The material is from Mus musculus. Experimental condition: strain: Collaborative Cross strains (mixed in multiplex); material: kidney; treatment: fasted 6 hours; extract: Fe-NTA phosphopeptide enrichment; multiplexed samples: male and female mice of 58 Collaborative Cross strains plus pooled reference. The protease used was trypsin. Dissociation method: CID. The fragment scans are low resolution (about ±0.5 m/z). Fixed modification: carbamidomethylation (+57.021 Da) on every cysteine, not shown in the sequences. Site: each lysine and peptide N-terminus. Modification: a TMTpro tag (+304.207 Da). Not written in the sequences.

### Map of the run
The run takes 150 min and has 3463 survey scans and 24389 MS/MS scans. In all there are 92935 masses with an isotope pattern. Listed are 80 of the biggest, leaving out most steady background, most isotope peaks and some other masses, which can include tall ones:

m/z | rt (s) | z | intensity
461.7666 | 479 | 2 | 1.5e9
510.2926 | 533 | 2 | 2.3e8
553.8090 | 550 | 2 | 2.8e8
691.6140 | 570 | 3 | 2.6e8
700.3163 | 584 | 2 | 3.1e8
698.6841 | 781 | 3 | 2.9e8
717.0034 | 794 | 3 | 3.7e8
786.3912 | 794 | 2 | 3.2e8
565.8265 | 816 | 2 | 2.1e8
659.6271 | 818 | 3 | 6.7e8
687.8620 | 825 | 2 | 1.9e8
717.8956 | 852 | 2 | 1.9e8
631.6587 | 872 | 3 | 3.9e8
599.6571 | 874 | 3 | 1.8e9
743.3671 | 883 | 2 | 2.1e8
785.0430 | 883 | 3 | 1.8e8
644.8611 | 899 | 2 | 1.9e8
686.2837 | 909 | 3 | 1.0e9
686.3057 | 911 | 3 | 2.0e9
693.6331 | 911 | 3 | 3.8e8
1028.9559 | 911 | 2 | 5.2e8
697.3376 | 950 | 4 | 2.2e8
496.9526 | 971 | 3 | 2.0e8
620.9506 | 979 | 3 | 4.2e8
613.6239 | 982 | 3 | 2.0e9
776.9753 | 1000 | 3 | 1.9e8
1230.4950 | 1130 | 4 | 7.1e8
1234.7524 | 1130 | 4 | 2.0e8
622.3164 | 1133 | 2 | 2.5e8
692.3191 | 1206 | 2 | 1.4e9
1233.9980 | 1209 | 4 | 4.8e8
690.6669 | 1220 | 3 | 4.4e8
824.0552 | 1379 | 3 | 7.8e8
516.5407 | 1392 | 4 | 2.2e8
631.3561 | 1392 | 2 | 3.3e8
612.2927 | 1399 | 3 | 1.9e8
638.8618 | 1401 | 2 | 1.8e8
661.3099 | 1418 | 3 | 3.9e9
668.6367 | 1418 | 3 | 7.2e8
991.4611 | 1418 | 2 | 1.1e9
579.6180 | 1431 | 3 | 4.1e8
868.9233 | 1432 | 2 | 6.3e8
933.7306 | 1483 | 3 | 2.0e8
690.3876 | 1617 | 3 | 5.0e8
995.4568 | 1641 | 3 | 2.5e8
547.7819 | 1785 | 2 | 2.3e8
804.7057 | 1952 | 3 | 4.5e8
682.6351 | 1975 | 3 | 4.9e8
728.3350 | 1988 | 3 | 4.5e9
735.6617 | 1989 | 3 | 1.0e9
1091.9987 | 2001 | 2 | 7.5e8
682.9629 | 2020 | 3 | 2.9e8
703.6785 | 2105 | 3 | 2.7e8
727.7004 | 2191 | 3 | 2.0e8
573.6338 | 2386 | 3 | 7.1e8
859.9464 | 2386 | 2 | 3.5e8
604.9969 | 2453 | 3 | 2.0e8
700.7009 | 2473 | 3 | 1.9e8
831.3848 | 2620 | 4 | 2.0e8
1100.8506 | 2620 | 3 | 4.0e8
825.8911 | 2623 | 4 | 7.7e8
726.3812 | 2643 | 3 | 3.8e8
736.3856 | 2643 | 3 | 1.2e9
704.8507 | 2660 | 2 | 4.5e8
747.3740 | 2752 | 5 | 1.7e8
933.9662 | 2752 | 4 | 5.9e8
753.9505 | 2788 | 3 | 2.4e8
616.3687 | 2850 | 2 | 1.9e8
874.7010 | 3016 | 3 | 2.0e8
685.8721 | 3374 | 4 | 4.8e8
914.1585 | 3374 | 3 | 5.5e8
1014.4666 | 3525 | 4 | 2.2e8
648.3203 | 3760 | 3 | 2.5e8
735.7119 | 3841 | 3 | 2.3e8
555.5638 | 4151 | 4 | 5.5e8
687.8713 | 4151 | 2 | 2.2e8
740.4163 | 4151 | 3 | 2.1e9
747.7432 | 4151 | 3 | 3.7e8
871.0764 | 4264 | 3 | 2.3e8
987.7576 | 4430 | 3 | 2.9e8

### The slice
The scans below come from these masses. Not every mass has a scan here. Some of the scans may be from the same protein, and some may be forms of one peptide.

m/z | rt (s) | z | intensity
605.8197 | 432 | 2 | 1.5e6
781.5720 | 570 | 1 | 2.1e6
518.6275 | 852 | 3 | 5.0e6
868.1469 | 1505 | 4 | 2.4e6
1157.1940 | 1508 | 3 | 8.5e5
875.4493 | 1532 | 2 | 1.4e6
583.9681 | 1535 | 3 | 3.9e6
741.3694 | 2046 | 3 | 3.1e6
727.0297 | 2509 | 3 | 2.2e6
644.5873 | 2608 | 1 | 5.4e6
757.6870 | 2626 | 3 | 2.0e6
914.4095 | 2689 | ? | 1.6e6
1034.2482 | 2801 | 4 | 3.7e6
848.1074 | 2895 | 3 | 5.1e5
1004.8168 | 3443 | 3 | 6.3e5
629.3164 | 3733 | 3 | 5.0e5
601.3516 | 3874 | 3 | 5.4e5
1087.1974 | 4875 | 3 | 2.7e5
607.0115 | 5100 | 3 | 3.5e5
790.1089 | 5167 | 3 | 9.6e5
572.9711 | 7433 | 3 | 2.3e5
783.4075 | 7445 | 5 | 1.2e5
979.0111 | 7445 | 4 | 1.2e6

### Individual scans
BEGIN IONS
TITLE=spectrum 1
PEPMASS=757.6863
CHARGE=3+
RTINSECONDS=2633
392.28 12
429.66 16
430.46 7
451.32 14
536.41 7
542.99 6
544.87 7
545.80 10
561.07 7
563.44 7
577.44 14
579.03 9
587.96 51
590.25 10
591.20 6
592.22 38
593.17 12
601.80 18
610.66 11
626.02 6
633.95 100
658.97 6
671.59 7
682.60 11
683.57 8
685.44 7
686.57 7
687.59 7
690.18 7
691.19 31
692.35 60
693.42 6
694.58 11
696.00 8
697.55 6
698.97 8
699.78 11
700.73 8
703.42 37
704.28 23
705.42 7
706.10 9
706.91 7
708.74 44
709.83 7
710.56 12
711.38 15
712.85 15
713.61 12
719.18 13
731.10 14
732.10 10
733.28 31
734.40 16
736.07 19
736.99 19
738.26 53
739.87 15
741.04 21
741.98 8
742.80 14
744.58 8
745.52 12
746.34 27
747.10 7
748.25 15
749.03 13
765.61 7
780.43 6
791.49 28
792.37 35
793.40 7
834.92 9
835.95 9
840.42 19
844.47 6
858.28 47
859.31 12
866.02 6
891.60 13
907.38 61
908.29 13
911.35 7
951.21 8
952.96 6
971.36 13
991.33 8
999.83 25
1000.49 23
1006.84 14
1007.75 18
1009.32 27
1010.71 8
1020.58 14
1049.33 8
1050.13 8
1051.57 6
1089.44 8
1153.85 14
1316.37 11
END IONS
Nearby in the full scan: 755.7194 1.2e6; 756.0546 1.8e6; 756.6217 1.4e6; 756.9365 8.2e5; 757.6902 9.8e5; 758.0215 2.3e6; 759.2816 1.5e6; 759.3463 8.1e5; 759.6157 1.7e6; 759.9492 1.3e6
Identified fragments: 592.22 y5, 858.28 y7 +HE, 429.66 y7++, 971.36 y8 +L, 542.99 y9++ +L, 392.28 b1 +S, 590.25 b3 +PT, 792.37 b5 +SD, 907.38 b6 +D, 1020.58 b7 +I, 991.33 b15++, 577.44 y10-H3PO4++, 633.95 y11-H3PO4++, 1089.44 b8-H3PO4, 601.80 b9-H3PO4++, 791.49 b12-H3PO4++, 834.92 b13-H3PO4++, 840.42 b12++ or y7-H2O, 891.60 y16-H3PO4++ or y15++, 593.17 y5 isotope, 793.40 b5 isotope, 859.31 y7 isotope, 908.29 b6 isotope
Putative peptide: SPTSDDIS[Phospho]LLHESQSDR
Confidence: near certain
Protein: RING finger protein 11 (Rnf11, Q9QYK7)

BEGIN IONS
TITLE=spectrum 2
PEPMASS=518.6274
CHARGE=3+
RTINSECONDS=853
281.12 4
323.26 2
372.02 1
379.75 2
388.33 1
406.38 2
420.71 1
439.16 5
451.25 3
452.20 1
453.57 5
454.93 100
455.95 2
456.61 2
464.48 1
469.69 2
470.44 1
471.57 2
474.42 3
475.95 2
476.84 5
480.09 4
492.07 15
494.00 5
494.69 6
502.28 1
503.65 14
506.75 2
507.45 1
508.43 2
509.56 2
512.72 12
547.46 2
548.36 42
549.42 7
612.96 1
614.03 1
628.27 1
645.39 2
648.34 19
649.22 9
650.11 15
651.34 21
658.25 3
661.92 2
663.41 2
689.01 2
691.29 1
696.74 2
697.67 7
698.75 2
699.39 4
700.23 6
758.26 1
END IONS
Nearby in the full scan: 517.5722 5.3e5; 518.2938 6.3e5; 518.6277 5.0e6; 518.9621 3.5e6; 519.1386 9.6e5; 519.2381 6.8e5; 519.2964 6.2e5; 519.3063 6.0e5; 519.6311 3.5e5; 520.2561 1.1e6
Identified fragments: 451.25 y1 +K, 548.36 y2 +P, 503.65 b6++ or b7-H3PO4++, 512.72 prec-H2O+++, 549.42 y2 isotope
Putative peptide: RS[Phospho]PSPPPK
Confidence: toss-up
Other contenders: RSPS[Phospho]PPPK - long shot
Protein: Atrophin-1 (Atn1, O35126), if the peptide is right

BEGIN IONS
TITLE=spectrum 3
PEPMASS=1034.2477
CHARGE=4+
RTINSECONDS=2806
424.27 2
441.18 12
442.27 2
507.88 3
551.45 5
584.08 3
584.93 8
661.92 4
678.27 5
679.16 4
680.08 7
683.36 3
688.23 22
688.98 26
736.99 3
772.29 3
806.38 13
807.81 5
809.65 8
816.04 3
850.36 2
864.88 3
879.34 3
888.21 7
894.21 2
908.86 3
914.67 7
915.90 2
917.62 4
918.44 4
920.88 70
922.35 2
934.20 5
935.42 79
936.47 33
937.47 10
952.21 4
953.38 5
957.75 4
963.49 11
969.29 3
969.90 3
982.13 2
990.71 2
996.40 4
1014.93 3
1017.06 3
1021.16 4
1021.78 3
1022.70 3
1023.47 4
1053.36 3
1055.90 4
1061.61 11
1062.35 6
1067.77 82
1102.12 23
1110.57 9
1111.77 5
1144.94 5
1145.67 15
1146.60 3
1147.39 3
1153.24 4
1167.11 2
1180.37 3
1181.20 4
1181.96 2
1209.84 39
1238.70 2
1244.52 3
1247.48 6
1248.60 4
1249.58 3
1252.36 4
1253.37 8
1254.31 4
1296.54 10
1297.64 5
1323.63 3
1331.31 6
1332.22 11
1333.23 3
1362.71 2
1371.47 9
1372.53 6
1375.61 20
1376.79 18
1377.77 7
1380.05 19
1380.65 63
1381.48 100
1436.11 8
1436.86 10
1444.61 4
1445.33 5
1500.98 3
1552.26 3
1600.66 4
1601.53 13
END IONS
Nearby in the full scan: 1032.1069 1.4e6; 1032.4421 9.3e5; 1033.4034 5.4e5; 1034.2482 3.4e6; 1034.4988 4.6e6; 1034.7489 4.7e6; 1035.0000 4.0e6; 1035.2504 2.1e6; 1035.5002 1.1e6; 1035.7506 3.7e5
Identified fragments: 809.65 y16++, 1296.54 y27++, 1380.65 y29++ +PA, 920.88 y29+++, 963.49 y30+++ +Q, 1110.57 y34+++, 678.27 b4, 806.38 b5 +Q, 935.42 b6 +E, 1375.61 b10, 688.23 b10++, 918.44 b6-NH3, 1371.47 y29-H2O++ or y29-NH3++, 936.47 b6 isotope, 1376.79 b10 isotope
Putative peptide: ANSTQEPSQQPASSGASPLSASEGPES[Phospho]PGSSRPAVAGLR
Confidence: toss-up
Other contenders: ANSTQEPSQQPASSGAS[Phospho]PLSASEGPESPGSSRPAVAGLR - long shot; ANSTQEPSQQPASS[Phospho]GASPLSASEGPESPGSSRPAVAGLR - long shot
Protein: a variant or close relative of PDZ and LIM domain protein 5 (Pdlim5, Q8CI51), if the peptide is right

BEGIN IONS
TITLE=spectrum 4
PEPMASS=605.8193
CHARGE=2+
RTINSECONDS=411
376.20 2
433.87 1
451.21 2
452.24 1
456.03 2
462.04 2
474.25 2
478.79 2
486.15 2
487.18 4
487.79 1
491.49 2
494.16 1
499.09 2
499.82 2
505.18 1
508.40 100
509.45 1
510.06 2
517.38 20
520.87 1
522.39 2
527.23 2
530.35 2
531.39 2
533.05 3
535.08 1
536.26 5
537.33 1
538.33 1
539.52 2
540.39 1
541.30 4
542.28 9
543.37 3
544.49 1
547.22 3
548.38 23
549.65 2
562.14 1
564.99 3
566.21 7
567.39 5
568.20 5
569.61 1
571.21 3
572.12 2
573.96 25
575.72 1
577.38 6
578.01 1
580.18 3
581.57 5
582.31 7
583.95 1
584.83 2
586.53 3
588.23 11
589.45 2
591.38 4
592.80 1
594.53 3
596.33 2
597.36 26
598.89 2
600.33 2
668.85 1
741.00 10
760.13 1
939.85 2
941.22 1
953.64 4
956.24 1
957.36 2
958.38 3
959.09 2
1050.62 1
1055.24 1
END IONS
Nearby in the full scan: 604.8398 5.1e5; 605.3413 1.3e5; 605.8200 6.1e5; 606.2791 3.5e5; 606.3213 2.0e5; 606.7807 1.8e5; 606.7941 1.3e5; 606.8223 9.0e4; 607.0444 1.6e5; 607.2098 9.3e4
Identified fragments: none
Putative peptide: unassigned

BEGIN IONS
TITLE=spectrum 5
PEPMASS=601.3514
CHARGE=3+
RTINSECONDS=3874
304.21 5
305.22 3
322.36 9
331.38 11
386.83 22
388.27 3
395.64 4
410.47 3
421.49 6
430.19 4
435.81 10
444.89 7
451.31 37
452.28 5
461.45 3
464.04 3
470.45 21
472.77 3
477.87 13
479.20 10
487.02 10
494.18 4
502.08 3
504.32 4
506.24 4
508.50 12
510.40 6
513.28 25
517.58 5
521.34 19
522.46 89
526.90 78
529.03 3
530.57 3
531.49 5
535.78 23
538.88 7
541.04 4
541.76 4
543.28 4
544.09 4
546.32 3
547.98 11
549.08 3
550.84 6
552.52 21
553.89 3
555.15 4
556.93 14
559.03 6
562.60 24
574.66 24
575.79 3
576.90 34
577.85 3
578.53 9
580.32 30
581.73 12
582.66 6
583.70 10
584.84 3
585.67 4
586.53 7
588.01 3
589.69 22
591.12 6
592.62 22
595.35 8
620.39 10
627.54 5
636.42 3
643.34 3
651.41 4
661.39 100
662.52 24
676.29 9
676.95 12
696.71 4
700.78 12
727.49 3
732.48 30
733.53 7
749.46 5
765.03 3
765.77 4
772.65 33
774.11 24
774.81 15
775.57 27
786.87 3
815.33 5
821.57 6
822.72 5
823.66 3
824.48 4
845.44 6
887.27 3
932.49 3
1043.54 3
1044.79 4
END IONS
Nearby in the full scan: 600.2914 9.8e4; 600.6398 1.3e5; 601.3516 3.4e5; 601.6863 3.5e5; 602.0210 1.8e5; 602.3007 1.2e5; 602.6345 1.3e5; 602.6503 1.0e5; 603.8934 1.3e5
Identified fragments: 451.31 y1 +K, 661.39 y3 +PI, 331.38 y3++, 732.48 y4 +A, 461.45 b1 +R, 435.81 b4++ +LS[Phospho]E, 479.20 b5++ +S, 535.78 b6++ +L, 676.29 b9++ +API, 322.36 b3-H3PO4++, 386.83 b4-H3PO4++, 470.45 b5-H2O++, 487.02 b6-H3PO4++, 526.90 b6-H2O++, 522.46 b7-H3PO4++, 627.54 b9-H3PO4++, 595.35 prec-H2O+++, 452.28 y1 isotope, 662.52 y3 isotope, 733.53 y4 isotope
Putative peptide: RLS[Phospho]ESLAPIK
Confidence: very likely
Protein: Erythrocyte membrane protein band 4.1 like 3 (Epb41l3, A0A5F8MPE1)

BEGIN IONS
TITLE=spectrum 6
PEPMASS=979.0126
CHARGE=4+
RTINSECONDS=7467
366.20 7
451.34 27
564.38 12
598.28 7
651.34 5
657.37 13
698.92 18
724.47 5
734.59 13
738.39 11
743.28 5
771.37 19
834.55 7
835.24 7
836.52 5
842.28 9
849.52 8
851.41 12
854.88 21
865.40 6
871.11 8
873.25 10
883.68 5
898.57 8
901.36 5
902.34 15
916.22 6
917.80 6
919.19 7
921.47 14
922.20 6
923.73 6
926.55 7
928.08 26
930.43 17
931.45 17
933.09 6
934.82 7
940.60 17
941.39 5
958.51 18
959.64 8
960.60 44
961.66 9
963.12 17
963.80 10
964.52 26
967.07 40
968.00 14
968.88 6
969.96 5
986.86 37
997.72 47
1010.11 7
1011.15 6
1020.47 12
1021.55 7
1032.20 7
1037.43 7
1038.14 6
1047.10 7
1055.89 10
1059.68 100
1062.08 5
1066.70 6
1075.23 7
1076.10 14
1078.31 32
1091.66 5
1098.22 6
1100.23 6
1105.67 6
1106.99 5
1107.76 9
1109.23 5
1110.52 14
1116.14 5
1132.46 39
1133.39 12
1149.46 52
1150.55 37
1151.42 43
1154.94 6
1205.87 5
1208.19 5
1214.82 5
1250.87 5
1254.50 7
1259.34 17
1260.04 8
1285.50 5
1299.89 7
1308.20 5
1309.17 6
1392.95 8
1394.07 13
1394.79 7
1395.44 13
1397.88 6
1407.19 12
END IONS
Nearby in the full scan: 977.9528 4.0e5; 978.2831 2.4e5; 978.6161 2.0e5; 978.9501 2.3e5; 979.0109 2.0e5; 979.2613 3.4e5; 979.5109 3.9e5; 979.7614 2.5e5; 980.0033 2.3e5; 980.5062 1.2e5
Identified fragments: 451.34 y1 +K, 564.38 y2 +I, 651.34 y3 +S, 738.39 y4 +S, 851.41 y5 +I, 1132.46 y8 +PLA, 698.92 y10++ +PS[Phospho], 734.59 y11++ +A, 898.57 y14++ +LSQ, 997.72 y16++ +PT, 1047.10 y17++ +V, 1020.47 b7, 1149.46 b8 +E, 960.60 b16++, 1059.68 b18++ +PT, 1116.14 b19++ +L, 1259.34 b22++ +SQA, 849.52 y14-H3PO4++, 921.47 a6, 1021.55 b7 isotope, 1133.39 y8 isotope, 1150.55 b8 isotope
Putative peptide: SEAEDLAEPLSSTEGVPTLSQAPS[Phospho]PLAISSIK
Confidence: very likely
Protein: Nuclear factor related to kappa-B-binding protein (Nfrkb, Q6PIJ4)

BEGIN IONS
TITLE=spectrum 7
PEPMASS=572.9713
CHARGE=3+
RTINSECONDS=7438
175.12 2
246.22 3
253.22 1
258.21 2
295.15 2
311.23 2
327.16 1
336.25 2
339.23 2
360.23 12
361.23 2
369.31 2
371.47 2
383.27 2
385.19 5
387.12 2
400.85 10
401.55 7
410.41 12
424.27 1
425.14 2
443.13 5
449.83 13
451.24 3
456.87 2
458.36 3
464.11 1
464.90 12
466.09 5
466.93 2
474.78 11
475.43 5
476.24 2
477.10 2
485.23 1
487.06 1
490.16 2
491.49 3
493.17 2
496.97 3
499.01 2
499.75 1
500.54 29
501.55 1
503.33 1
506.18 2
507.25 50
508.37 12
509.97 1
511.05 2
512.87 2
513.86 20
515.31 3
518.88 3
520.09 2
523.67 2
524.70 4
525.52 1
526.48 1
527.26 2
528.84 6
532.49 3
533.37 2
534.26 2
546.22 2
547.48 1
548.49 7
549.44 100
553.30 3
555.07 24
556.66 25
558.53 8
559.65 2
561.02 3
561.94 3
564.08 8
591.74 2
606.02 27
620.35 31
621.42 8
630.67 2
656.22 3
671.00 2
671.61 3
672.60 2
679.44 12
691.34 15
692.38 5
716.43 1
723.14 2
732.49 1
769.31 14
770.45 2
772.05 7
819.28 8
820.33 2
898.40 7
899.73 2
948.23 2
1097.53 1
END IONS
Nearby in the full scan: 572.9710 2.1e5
Identified fragments: 246.22 y2 +AR, 360.23 y3 +N, 507.25 y4 +F, 620.35 y5 +L, 691.34 y6 +A, 410.41 y7++ +Q, 474.78 y8++ +E, 656.22 b3 +AS[Phospho]L, 769.31 b4 +L, 898.40 b5 +E, 449.83 b5++, 513.86 b6++ +Q, 549.44 b7++ +A, 606.02 b8++ +L, 679.44 b9++ +F, 772.05 b11++ +NA, 400.85 b5-H3PO4++, 464.90 b6-H3PO4++, 500.54 b7-H3PO4++, 556.66 b8-H3PO4++, 361.23 y3 isotope, 508.37 y4 isotope, 621.42 y5 isotope, 692.38 y6 isotope, 770.45 b4 isotope
Putative peptide: AS[Phospho]LLEQALFNAR
Confidence: near certain
Protein: Microtubule-actin cross-linking factor 1, isoforms 6/7 (Macf1, Q69ZZ9)

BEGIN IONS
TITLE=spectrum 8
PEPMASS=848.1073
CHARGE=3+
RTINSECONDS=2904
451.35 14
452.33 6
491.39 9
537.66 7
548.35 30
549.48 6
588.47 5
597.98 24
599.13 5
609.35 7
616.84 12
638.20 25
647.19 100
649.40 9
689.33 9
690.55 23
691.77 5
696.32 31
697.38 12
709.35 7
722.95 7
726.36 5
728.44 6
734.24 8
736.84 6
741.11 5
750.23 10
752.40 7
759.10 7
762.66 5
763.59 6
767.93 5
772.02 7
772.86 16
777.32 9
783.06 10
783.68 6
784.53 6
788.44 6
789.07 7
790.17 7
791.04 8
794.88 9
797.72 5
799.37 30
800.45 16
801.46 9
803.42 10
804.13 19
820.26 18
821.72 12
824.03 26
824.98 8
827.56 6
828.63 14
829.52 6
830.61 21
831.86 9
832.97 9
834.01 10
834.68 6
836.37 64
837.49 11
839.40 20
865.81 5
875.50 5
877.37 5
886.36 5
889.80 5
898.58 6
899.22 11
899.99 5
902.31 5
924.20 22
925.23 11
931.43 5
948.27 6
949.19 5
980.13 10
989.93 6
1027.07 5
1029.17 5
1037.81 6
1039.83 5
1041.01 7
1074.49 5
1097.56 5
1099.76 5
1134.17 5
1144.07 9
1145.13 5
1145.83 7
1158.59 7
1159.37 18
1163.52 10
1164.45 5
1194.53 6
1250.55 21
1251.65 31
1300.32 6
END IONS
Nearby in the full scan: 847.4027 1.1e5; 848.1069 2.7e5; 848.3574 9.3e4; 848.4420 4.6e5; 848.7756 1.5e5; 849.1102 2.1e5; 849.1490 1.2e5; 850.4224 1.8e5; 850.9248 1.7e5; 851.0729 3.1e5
Identified fragments: 451.35 y1 +K, 548.35 y2 +P, 777.32 y4 +TQ, 931.43 y6 +PG, 647.19 y9++ +PPS[Phospho], 690.55 y10++ +S, 924.20 y15++, 696.32 b3 +EYV, 1163.52 b8, 1250.55 b9 +S, 1097.56 y8-H3PO4, 597.98 y9-H3PO4++, 616.84 b9-H2O++, 697.38 b3 isotope, 1164.45 b8 isotope
Putative peptide: EYVPPTATSPPS[Phospho]PGTQPK
Confidence: very likely
Protein: Histone-lysine N-methyltransferase, H3 lysine-36 specific (Nsd1, O88491)

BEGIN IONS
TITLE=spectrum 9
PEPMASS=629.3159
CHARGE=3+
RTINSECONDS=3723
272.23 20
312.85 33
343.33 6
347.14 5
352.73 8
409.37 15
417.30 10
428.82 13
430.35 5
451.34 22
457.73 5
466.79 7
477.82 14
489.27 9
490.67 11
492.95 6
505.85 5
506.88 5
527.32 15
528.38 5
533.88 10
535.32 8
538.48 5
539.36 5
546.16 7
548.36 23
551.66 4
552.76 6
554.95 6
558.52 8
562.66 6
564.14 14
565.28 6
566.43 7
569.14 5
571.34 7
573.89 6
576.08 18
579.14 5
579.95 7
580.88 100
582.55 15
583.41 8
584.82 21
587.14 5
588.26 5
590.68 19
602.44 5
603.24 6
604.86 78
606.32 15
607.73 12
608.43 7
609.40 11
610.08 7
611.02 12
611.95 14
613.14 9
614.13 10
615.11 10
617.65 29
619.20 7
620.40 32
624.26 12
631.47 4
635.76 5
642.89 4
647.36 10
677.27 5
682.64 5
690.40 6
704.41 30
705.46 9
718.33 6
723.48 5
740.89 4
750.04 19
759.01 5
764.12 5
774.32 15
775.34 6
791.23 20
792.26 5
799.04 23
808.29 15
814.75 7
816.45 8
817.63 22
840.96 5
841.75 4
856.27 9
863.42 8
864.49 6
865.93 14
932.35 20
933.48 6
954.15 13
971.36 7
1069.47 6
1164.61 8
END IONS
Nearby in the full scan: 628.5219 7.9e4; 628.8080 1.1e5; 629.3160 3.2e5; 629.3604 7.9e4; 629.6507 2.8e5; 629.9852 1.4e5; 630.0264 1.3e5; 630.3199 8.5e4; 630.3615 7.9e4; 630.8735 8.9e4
Identified fragments: 272.23 y2 +PR, 343.33 y3 +A, 430.35 y4 +S, 527.32 y5 +P, 624.26 y6 +P, 312.85 y6++, 791.23 y7 +S[Phospho], 477.82 y8++ +Y, 1069.47 y9 +D, 535.32 y9++, 620.40 y11++ +GL, 489.27 b2 +AL, 647.36 b4 +SA, 704.41 b5 +G, 817.63 b6 +L, 932.35 b7 +D, 808.29 b13++, 606.32 y6-H2O, 347.14 y7-H3PO4++, 428.82 y8-H3PO4++, 971.36 y9-H3PO4, 571.34 y11-H3PO4++, 723.48 b12-H3PO4++, 759.01 b13-H3PO4++, 799.04 b13-H2O++, 548.36 b8++ or a3, 528.38 y5 isotope, 705.46 b5 isotope, 792.26 y7 isotope, 933.48 b7 isotope
Putative peptide: ALSAGLDYS[Phospho]PPSAPR
Confidence: near certain
Protein: Ataxin-1 (Atxn1, P54254)

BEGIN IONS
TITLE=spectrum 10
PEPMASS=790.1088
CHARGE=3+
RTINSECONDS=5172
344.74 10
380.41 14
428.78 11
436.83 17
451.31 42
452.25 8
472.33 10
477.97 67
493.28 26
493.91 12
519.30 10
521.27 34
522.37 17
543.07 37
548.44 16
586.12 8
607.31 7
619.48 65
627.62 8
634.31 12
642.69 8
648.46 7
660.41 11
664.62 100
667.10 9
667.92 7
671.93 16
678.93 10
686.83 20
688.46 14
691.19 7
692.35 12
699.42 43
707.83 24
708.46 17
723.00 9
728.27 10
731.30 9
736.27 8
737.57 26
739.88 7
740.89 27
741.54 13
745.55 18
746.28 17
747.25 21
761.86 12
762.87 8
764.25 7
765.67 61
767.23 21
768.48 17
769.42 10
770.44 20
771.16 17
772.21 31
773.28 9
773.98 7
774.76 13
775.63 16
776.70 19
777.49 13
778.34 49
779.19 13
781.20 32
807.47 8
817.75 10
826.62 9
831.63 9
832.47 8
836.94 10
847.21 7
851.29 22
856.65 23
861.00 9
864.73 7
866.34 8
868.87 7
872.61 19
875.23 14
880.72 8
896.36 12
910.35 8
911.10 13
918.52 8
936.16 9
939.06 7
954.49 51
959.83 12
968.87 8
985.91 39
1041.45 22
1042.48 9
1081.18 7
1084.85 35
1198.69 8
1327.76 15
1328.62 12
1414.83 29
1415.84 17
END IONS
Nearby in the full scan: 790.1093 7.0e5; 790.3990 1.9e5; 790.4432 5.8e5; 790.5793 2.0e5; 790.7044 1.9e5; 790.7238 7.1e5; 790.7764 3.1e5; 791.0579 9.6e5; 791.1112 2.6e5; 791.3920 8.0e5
Identified fragments: 451.31 y1 +K, 619.48 y3 +PA, 954.49 y6 +PAS[Phospho], 477.97 y6++, 1041.45 y7 +S, 521.27 y7++, 586.12 y8++ +E, 692.35 y10++ +VN, 660.41 b3 +NQL, 872.61 b5 +VL, 1084.85 b7 +IV, 543.07 b7++, 1198.69 b8 +N, 1327.76 b9 +E, 664.62 b9++, 1414.83 b10 +S, 707.83 b10++, 959.83 b15++, 688.46 y4-H3PO4, 856.65 y6-H3PO4, 739.88 y11-H2O++, 741.54 b4-H2O, 826.62 b13-H3PO4++, 519.30 a2, 380.41 y5-H3PO4++ or b4++, 452.25 y1 isotope, 1042.48 y7 isotope, 1328.62 b9 isotope, 1415.84 b10 isotope
Putative peptide: NQLVLIVNESPAS[Phospho]PAK
Confidence: near certain
Protein: Sal-like protein 1 (Sall1, Q9ER74)

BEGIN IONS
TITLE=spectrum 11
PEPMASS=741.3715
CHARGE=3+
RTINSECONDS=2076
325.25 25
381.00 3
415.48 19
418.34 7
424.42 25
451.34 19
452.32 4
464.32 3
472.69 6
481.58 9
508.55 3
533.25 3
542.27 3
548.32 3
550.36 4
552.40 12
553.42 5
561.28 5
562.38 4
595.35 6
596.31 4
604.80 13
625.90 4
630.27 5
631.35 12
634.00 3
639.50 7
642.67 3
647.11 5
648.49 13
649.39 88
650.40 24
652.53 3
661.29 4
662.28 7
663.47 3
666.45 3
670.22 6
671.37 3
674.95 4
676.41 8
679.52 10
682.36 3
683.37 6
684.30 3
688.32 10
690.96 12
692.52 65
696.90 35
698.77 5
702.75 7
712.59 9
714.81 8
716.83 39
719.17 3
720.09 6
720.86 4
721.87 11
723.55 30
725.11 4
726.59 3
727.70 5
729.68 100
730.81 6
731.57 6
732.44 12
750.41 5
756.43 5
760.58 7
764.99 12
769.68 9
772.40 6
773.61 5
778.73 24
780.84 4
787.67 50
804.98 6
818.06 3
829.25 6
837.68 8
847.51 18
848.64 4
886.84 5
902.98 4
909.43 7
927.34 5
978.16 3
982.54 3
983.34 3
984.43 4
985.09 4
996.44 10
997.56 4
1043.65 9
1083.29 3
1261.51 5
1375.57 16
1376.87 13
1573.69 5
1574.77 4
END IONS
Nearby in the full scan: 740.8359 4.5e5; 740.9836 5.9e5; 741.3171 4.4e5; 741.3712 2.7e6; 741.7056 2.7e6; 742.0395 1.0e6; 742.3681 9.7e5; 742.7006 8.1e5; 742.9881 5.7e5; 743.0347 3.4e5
Identified fragments: 451.34 y1 +K, 552.40 y2 +T, 649.39 y3 +P, 325.25 y3++, 750.41 y4 +T, 847.51 y5 +P, 424.42 y5++, 481.58 y6++ +N, 561.28 y7++ +C, 604.80 y8++ +S, 648.49 y9++ +S, 902.98 y14++, 418.34 b1 +L, 1261.51 b9, 1375.57 b10 +N, 1573.69 b12 +PT, 787.67 b12++, 732.44 y4-H2O, 909.43 b6-H2O, 996.44 b7-H2O, 679.52 b10-H2O++, 631.35 b4-H3PO4 or b9++, 688.32 b10++ or b11-H3PO4++, 452.32 y1 isotope, 553.42 y2 isotope, 650.40 y3 isotope, 848.64 y5 isotope, 997.56 b7-H2O isotope, 1574.77 b12 isotope
Putative peptide: LGSS[Phospho]PTSSCNPTPTK
Confidence: very likely
Other contenders: LGS[Phospho]SPTSSCNPTPTK - long shot
Protein: Cytospin-B (Specc1, Q5SXY1)

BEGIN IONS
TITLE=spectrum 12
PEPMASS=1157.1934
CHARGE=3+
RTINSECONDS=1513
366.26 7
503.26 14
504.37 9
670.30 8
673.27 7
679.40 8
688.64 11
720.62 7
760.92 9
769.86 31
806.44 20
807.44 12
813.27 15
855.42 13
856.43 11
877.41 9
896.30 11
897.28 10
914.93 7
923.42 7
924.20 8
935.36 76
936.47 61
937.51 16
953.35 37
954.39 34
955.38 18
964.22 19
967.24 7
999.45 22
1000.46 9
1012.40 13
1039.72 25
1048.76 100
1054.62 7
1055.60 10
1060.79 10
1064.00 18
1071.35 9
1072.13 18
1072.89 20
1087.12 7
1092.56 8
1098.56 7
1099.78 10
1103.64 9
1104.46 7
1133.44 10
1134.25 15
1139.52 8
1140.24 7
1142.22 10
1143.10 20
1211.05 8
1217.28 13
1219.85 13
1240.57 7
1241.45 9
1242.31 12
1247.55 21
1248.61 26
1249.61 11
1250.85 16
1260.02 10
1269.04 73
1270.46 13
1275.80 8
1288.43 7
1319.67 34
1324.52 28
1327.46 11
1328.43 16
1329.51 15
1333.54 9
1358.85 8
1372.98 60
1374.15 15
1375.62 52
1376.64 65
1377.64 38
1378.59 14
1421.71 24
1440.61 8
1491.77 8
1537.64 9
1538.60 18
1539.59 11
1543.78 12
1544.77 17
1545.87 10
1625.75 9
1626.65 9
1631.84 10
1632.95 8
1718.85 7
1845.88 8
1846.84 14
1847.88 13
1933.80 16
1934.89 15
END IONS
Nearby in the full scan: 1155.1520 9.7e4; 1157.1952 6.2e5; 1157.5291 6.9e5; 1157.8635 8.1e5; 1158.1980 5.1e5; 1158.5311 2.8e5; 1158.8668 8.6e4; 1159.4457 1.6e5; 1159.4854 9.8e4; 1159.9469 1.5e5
Identified fragments: 503.26 y5, 670.30 y6 +S[Phospho], 896.30 y8 +PE, 953.35 y9 +G, 1240.57 y12 +ASE, 1327.46 y13 +S, 1440.61 y14 +L, 1537.64 y15 +P, 813.27 y16++ +S, 999.45 y21++, 806.44 b5, 935.36 b6 +E, 1247.55 b9 +PSQ, 1375.62 b10 +Q, 1543.78 b12 +PA, 1845.88 b16, 923.42 b16++, 967.24 b17++ +S, 1072.13 b19++ +PL, 855.42 y9-H3PO4, 1071.35 y11-H3PO4, 1538.60 y31-H2O++, 1142.22 b21-H2O++, 807.44 b5 isotope
Putative peptide: ANSTQEPSQQPASSGASPLSASEGPES[Phospho]PGSSR
Confidence: very likely
Protein: PDZ and LIM domain protein 5 (Pdlim5, Q8CI51)

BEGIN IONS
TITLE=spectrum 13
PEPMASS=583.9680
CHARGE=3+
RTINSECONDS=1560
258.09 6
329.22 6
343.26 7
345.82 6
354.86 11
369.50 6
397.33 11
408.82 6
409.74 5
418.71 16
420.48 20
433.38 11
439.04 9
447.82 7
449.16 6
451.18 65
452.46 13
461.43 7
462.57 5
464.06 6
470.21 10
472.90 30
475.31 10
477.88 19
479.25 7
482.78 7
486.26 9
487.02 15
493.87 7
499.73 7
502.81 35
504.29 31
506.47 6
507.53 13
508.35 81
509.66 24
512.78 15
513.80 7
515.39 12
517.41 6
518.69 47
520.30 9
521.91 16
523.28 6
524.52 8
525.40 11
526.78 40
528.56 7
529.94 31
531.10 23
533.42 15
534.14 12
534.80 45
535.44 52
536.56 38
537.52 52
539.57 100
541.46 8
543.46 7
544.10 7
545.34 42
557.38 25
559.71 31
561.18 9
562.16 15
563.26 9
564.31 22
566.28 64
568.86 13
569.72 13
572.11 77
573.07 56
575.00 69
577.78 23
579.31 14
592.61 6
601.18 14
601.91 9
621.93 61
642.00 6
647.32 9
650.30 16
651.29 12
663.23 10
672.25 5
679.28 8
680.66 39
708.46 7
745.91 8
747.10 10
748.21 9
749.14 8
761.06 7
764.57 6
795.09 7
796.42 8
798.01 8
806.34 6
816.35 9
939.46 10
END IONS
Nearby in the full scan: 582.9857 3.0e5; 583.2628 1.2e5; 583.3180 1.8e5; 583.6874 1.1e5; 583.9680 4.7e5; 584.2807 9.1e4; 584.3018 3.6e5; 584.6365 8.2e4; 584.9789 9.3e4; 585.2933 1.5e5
Identified fragments: 451.18 y1 +K, 566.28 y2 +D, 397.33 y4++ +LN, 447.82 y5++ +T, 539.57 y7++ +PS, 672.25 b3 +EAS[Phospho], 479.25 b6++ +PST, 487.02 b7-H3PO4++, 526.78 b7-H2O++, 601.18 b9-H3PO4++
Putative peptide: EAS[Phospho]PSTLNDK
Confidence: very likely
Other contenders: EASPS[Phospho]TLNDK - long shot
Protein: Ataxin-1 (Atxn1, P54254)

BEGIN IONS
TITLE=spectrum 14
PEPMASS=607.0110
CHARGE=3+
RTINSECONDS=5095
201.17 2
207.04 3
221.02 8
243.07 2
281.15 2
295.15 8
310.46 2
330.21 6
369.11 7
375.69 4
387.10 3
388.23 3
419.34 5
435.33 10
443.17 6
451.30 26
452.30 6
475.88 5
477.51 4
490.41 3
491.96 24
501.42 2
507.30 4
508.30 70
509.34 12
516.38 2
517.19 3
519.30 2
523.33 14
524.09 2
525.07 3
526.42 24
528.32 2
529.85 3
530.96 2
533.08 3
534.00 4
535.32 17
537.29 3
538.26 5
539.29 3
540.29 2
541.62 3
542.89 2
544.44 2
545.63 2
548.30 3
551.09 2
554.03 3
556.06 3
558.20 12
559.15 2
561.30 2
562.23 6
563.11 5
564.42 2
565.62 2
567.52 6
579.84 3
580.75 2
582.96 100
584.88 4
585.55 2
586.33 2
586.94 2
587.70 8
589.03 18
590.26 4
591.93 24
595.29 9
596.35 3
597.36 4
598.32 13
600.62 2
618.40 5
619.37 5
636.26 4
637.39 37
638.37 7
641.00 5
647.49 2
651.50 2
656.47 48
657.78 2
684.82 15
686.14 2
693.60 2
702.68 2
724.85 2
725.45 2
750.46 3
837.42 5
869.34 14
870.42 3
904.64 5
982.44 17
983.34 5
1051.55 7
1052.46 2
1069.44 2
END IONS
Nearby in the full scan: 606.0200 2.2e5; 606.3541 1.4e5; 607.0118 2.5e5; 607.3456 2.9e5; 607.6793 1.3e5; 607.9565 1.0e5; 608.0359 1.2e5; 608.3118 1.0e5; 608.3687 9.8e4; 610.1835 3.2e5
Identified fragments: 451.30 y1 +K, 598.32 y2 +M[Oxidation], 435.33 y5++ +TGI, 535.32 y7++ +AE, 591.93 y8++ +L, 637.39 b3 +FQG, 1051.55 b7, 582.96 y8-H2O++, 619.37 b3-H2O, 526.42 b7++ or y7-H2O++, 684.82 b10++ or y10++, 638.37 b3 isotope, 1052.46 b7 isotope
Putative peptide: FQGLAETGIM[Oxidation]K
Confidence: toss-up
Other contenders: NEVGERHGQGK - long shot
Protein: PR domain zinc finger protein 1 (Prdm1, Q60636), if the peptide is right

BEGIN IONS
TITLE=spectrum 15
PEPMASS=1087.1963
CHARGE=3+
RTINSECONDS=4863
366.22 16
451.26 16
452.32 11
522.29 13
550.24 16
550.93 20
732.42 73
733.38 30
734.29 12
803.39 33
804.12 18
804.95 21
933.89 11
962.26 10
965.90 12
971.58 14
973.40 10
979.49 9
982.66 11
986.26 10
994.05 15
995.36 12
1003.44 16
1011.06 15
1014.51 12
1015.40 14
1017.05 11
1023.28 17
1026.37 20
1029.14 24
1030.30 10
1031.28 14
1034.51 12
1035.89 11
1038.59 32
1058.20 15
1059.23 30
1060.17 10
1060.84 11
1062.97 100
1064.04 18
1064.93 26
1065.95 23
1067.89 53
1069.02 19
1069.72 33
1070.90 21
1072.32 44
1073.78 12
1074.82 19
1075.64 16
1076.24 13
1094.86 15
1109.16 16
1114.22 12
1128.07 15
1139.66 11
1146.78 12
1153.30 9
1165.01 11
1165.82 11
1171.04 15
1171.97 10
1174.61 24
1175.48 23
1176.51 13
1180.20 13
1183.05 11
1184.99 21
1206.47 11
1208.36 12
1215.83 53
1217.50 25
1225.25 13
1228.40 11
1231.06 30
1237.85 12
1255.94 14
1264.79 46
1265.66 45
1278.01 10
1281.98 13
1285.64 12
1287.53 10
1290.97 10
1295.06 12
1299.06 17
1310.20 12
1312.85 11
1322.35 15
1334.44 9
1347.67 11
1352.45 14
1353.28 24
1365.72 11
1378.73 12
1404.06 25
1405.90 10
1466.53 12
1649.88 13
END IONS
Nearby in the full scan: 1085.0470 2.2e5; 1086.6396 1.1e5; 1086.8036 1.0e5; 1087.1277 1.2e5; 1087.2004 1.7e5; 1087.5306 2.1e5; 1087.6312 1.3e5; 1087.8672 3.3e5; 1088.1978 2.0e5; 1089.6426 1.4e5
Identified fragments: 451.26 y1 +K, 522.29 y2 +A, 732.42 y4 +PL, 803.39 y5 +A, 986.26 y15++, 1184.99 y19++, 1278.01 y21++ +DA, 1174.61 b9, 1165.01 b19++, 1264.79 b21++ +QA, 1180.20 b20-H3PO4++, 1215.83 b21-H3PO4++, 733.38 y4 isotope
Putative peptide: LASEDAALVDDDEESDT[Phospho]PAQAPLAK
Confidence: toss-up
Other contenders: LASEDAALVDDDEES[Phospho]DTPAQAPLAK - long shot
Protein: Coiled-coil and C2 domain-containing protein 1B (Cc2d1b, Q8BRN9)

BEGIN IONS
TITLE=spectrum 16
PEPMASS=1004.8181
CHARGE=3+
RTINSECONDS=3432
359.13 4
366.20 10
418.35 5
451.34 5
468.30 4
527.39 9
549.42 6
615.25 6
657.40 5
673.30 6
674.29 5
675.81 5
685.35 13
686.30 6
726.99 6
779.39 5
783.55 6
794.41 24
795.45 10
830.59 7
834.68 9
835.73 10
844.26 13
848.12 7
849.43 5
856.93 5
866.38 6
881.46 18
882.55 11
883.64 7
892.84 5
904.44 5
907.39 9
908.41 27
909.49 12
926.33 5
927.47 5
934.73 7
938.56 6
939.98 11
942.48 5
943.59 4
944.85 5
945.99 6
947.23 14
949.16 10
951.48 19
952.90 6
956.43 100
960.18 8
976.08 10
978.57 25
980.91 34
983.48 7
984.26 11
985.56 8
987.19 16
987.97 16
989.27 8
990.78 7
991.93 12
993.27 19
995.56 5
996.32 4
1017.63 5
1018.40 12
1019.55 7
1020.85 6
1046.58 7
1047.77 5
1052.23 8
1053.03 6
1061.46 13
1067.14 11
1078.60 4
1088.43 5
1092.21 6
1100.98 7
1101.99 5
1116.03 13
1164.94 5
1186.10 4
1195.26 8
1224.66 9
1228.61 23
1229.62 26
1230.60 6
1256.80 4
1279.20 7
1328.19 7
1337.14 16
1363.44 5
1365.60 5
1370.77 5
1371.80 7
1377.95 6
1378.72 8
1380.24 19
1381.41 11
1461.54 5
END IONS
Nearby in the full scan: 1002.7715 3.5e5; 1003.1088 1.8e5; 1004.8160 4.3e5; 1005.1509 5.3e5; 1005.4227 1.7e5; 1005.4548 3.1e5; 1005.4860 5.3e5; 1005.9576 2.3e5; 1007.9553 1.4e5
Identified fragments: 359.13 y3 +PSR, 527.39 y5 +PA, 794.41 y8 +PGL, 881.46 y9 +S, 1018.40 y10 +H, 1228.61 y12 +PL, 726.99 y14++ +SH, 783.55 y15++ +L, 1116.03 y21++, 468.30 b1 +Y, 685.35 b3 +GC, 926.33 b6 +PGS, 908.41 b6-H2O, 949.16 b15-H3PO4++, 1017.63 b16-H3PO4++, 1061.46 b17-H3PO4++, 1370.77 b24-H3PO4++, 657.40 a3, 686.30 b3 isotope, 795.45 y8 isotope, 882.55 y9 isotope, 909.49 b6-H2O isotope, 1019.55 y10 isotope
Putative peptide: YGCPGSPS[Phospho]QELSHPLHSPGLPAPSR
Confidence: likely
Other contenders: YGCPGS[Phospho]PSQELSHPLHSPGLPAPSR - long shot; YGCPGSPSQELS[Phospho]HPLHSPGLPAPSR - long shot
Protein: Myosin phosphatase Rho interacting protein (Mprip, F6RND9)

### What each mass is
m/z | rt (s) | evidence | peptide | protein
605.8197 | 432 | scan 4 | unknown | -
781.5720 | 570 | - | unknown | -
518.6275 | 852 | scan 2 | RS[Phospho]PSPPPK (only a guess) | Atn1, if the peptide is right
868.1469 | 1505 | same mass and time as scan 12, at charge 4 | ANSTQEPSQQPASSGASPLSASEGPES[Phospho]PGSSR | Pdlim5
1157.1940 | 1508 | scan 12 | ANSTQEPSQQPASSGASPLSASEGPES[Phospho]PGSSR | Pdlim5
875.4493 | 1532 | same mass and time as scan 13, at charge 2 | EAS[Phospho]PSTLNDK (site uncertain) | Atxn1
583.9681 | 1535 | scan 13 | EAS[Phospho]PSTLNDK (site uncertain) | Atxn1
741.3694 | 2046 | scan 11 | LGSS[Phospho]PTSSCNPTPTK (site uncertain) | Specc1
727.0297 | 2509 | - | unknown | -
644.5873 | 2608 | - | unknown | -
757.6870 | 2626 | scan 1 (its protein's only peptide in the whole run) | SPTSDDIS[Phospho]LLHESQSDR | Rnf11 (rests on one peptide)
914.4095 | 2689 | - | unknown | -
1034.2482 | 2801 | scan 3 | ANSTQEPSQQPASSGASPLSASEGPES[Phospho]PGSSRPAVAGLR (only a guess) | a variant or close relative of Pdlim5, if the peptide is right
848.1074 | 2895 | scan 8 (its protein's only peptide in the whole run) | EYVPPTATSPPS[Phospho]PGTQPK | Nsd1 (rests on one peptide)
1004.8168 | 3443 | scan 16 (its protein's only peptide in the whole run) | YGCPGSPS[Phospho]QELSHPLHSPGLPAPSR (site uncertain) | Mprip (rests on one peptide)
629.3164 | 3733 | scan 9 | ALSAGLDYS[Phospho]PPSAPR | Atxn1
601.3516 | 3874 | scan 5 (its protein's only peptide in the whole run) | RLS[Phospho]ESLAPIK | Epb41l3 (rests on one peptide)
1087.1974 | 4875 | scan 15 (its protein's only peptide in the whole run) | LASEDAALVDDDEESDT[Phospho]PAQAPLAK (site uncertain) | Cc2d1b (rests on one peptide)
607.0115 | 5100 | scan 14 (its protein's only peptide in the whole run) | FQGLAETGIM[Oxidation]K (uncertain) | Prdm1, if the peptide is right (rests on one peptide)
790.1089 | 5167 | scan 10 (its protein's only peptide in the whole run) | NQLVLIVNESPAS[Phospho]PAK | Sall1 (rests on one peptide)
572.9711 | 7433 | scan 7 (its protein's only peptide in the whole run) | AS[Phospho]LLEQALFNAR | Macf1 (rests on one peptide)
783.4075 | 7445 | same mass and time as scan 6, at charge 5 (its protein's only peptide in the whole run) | SEAEDLAEPLSSTEGVPTLSQAPS[Phospho]PLAISSIK | Nfrkb (rests on one peptide)
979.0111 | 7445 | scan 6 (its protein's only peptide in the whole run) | SEAEDLAEPLSSTEGVPTLSQAPS[Phospho]PLAISSIK | Nfrkb (rests on one peptide)

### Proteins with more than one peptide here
- Scans 9 and 13: 2 peptides of Ataxin-1 (Atxn1, P54254). These scans cover residues 79-93 and 380-389 of its 791 residues.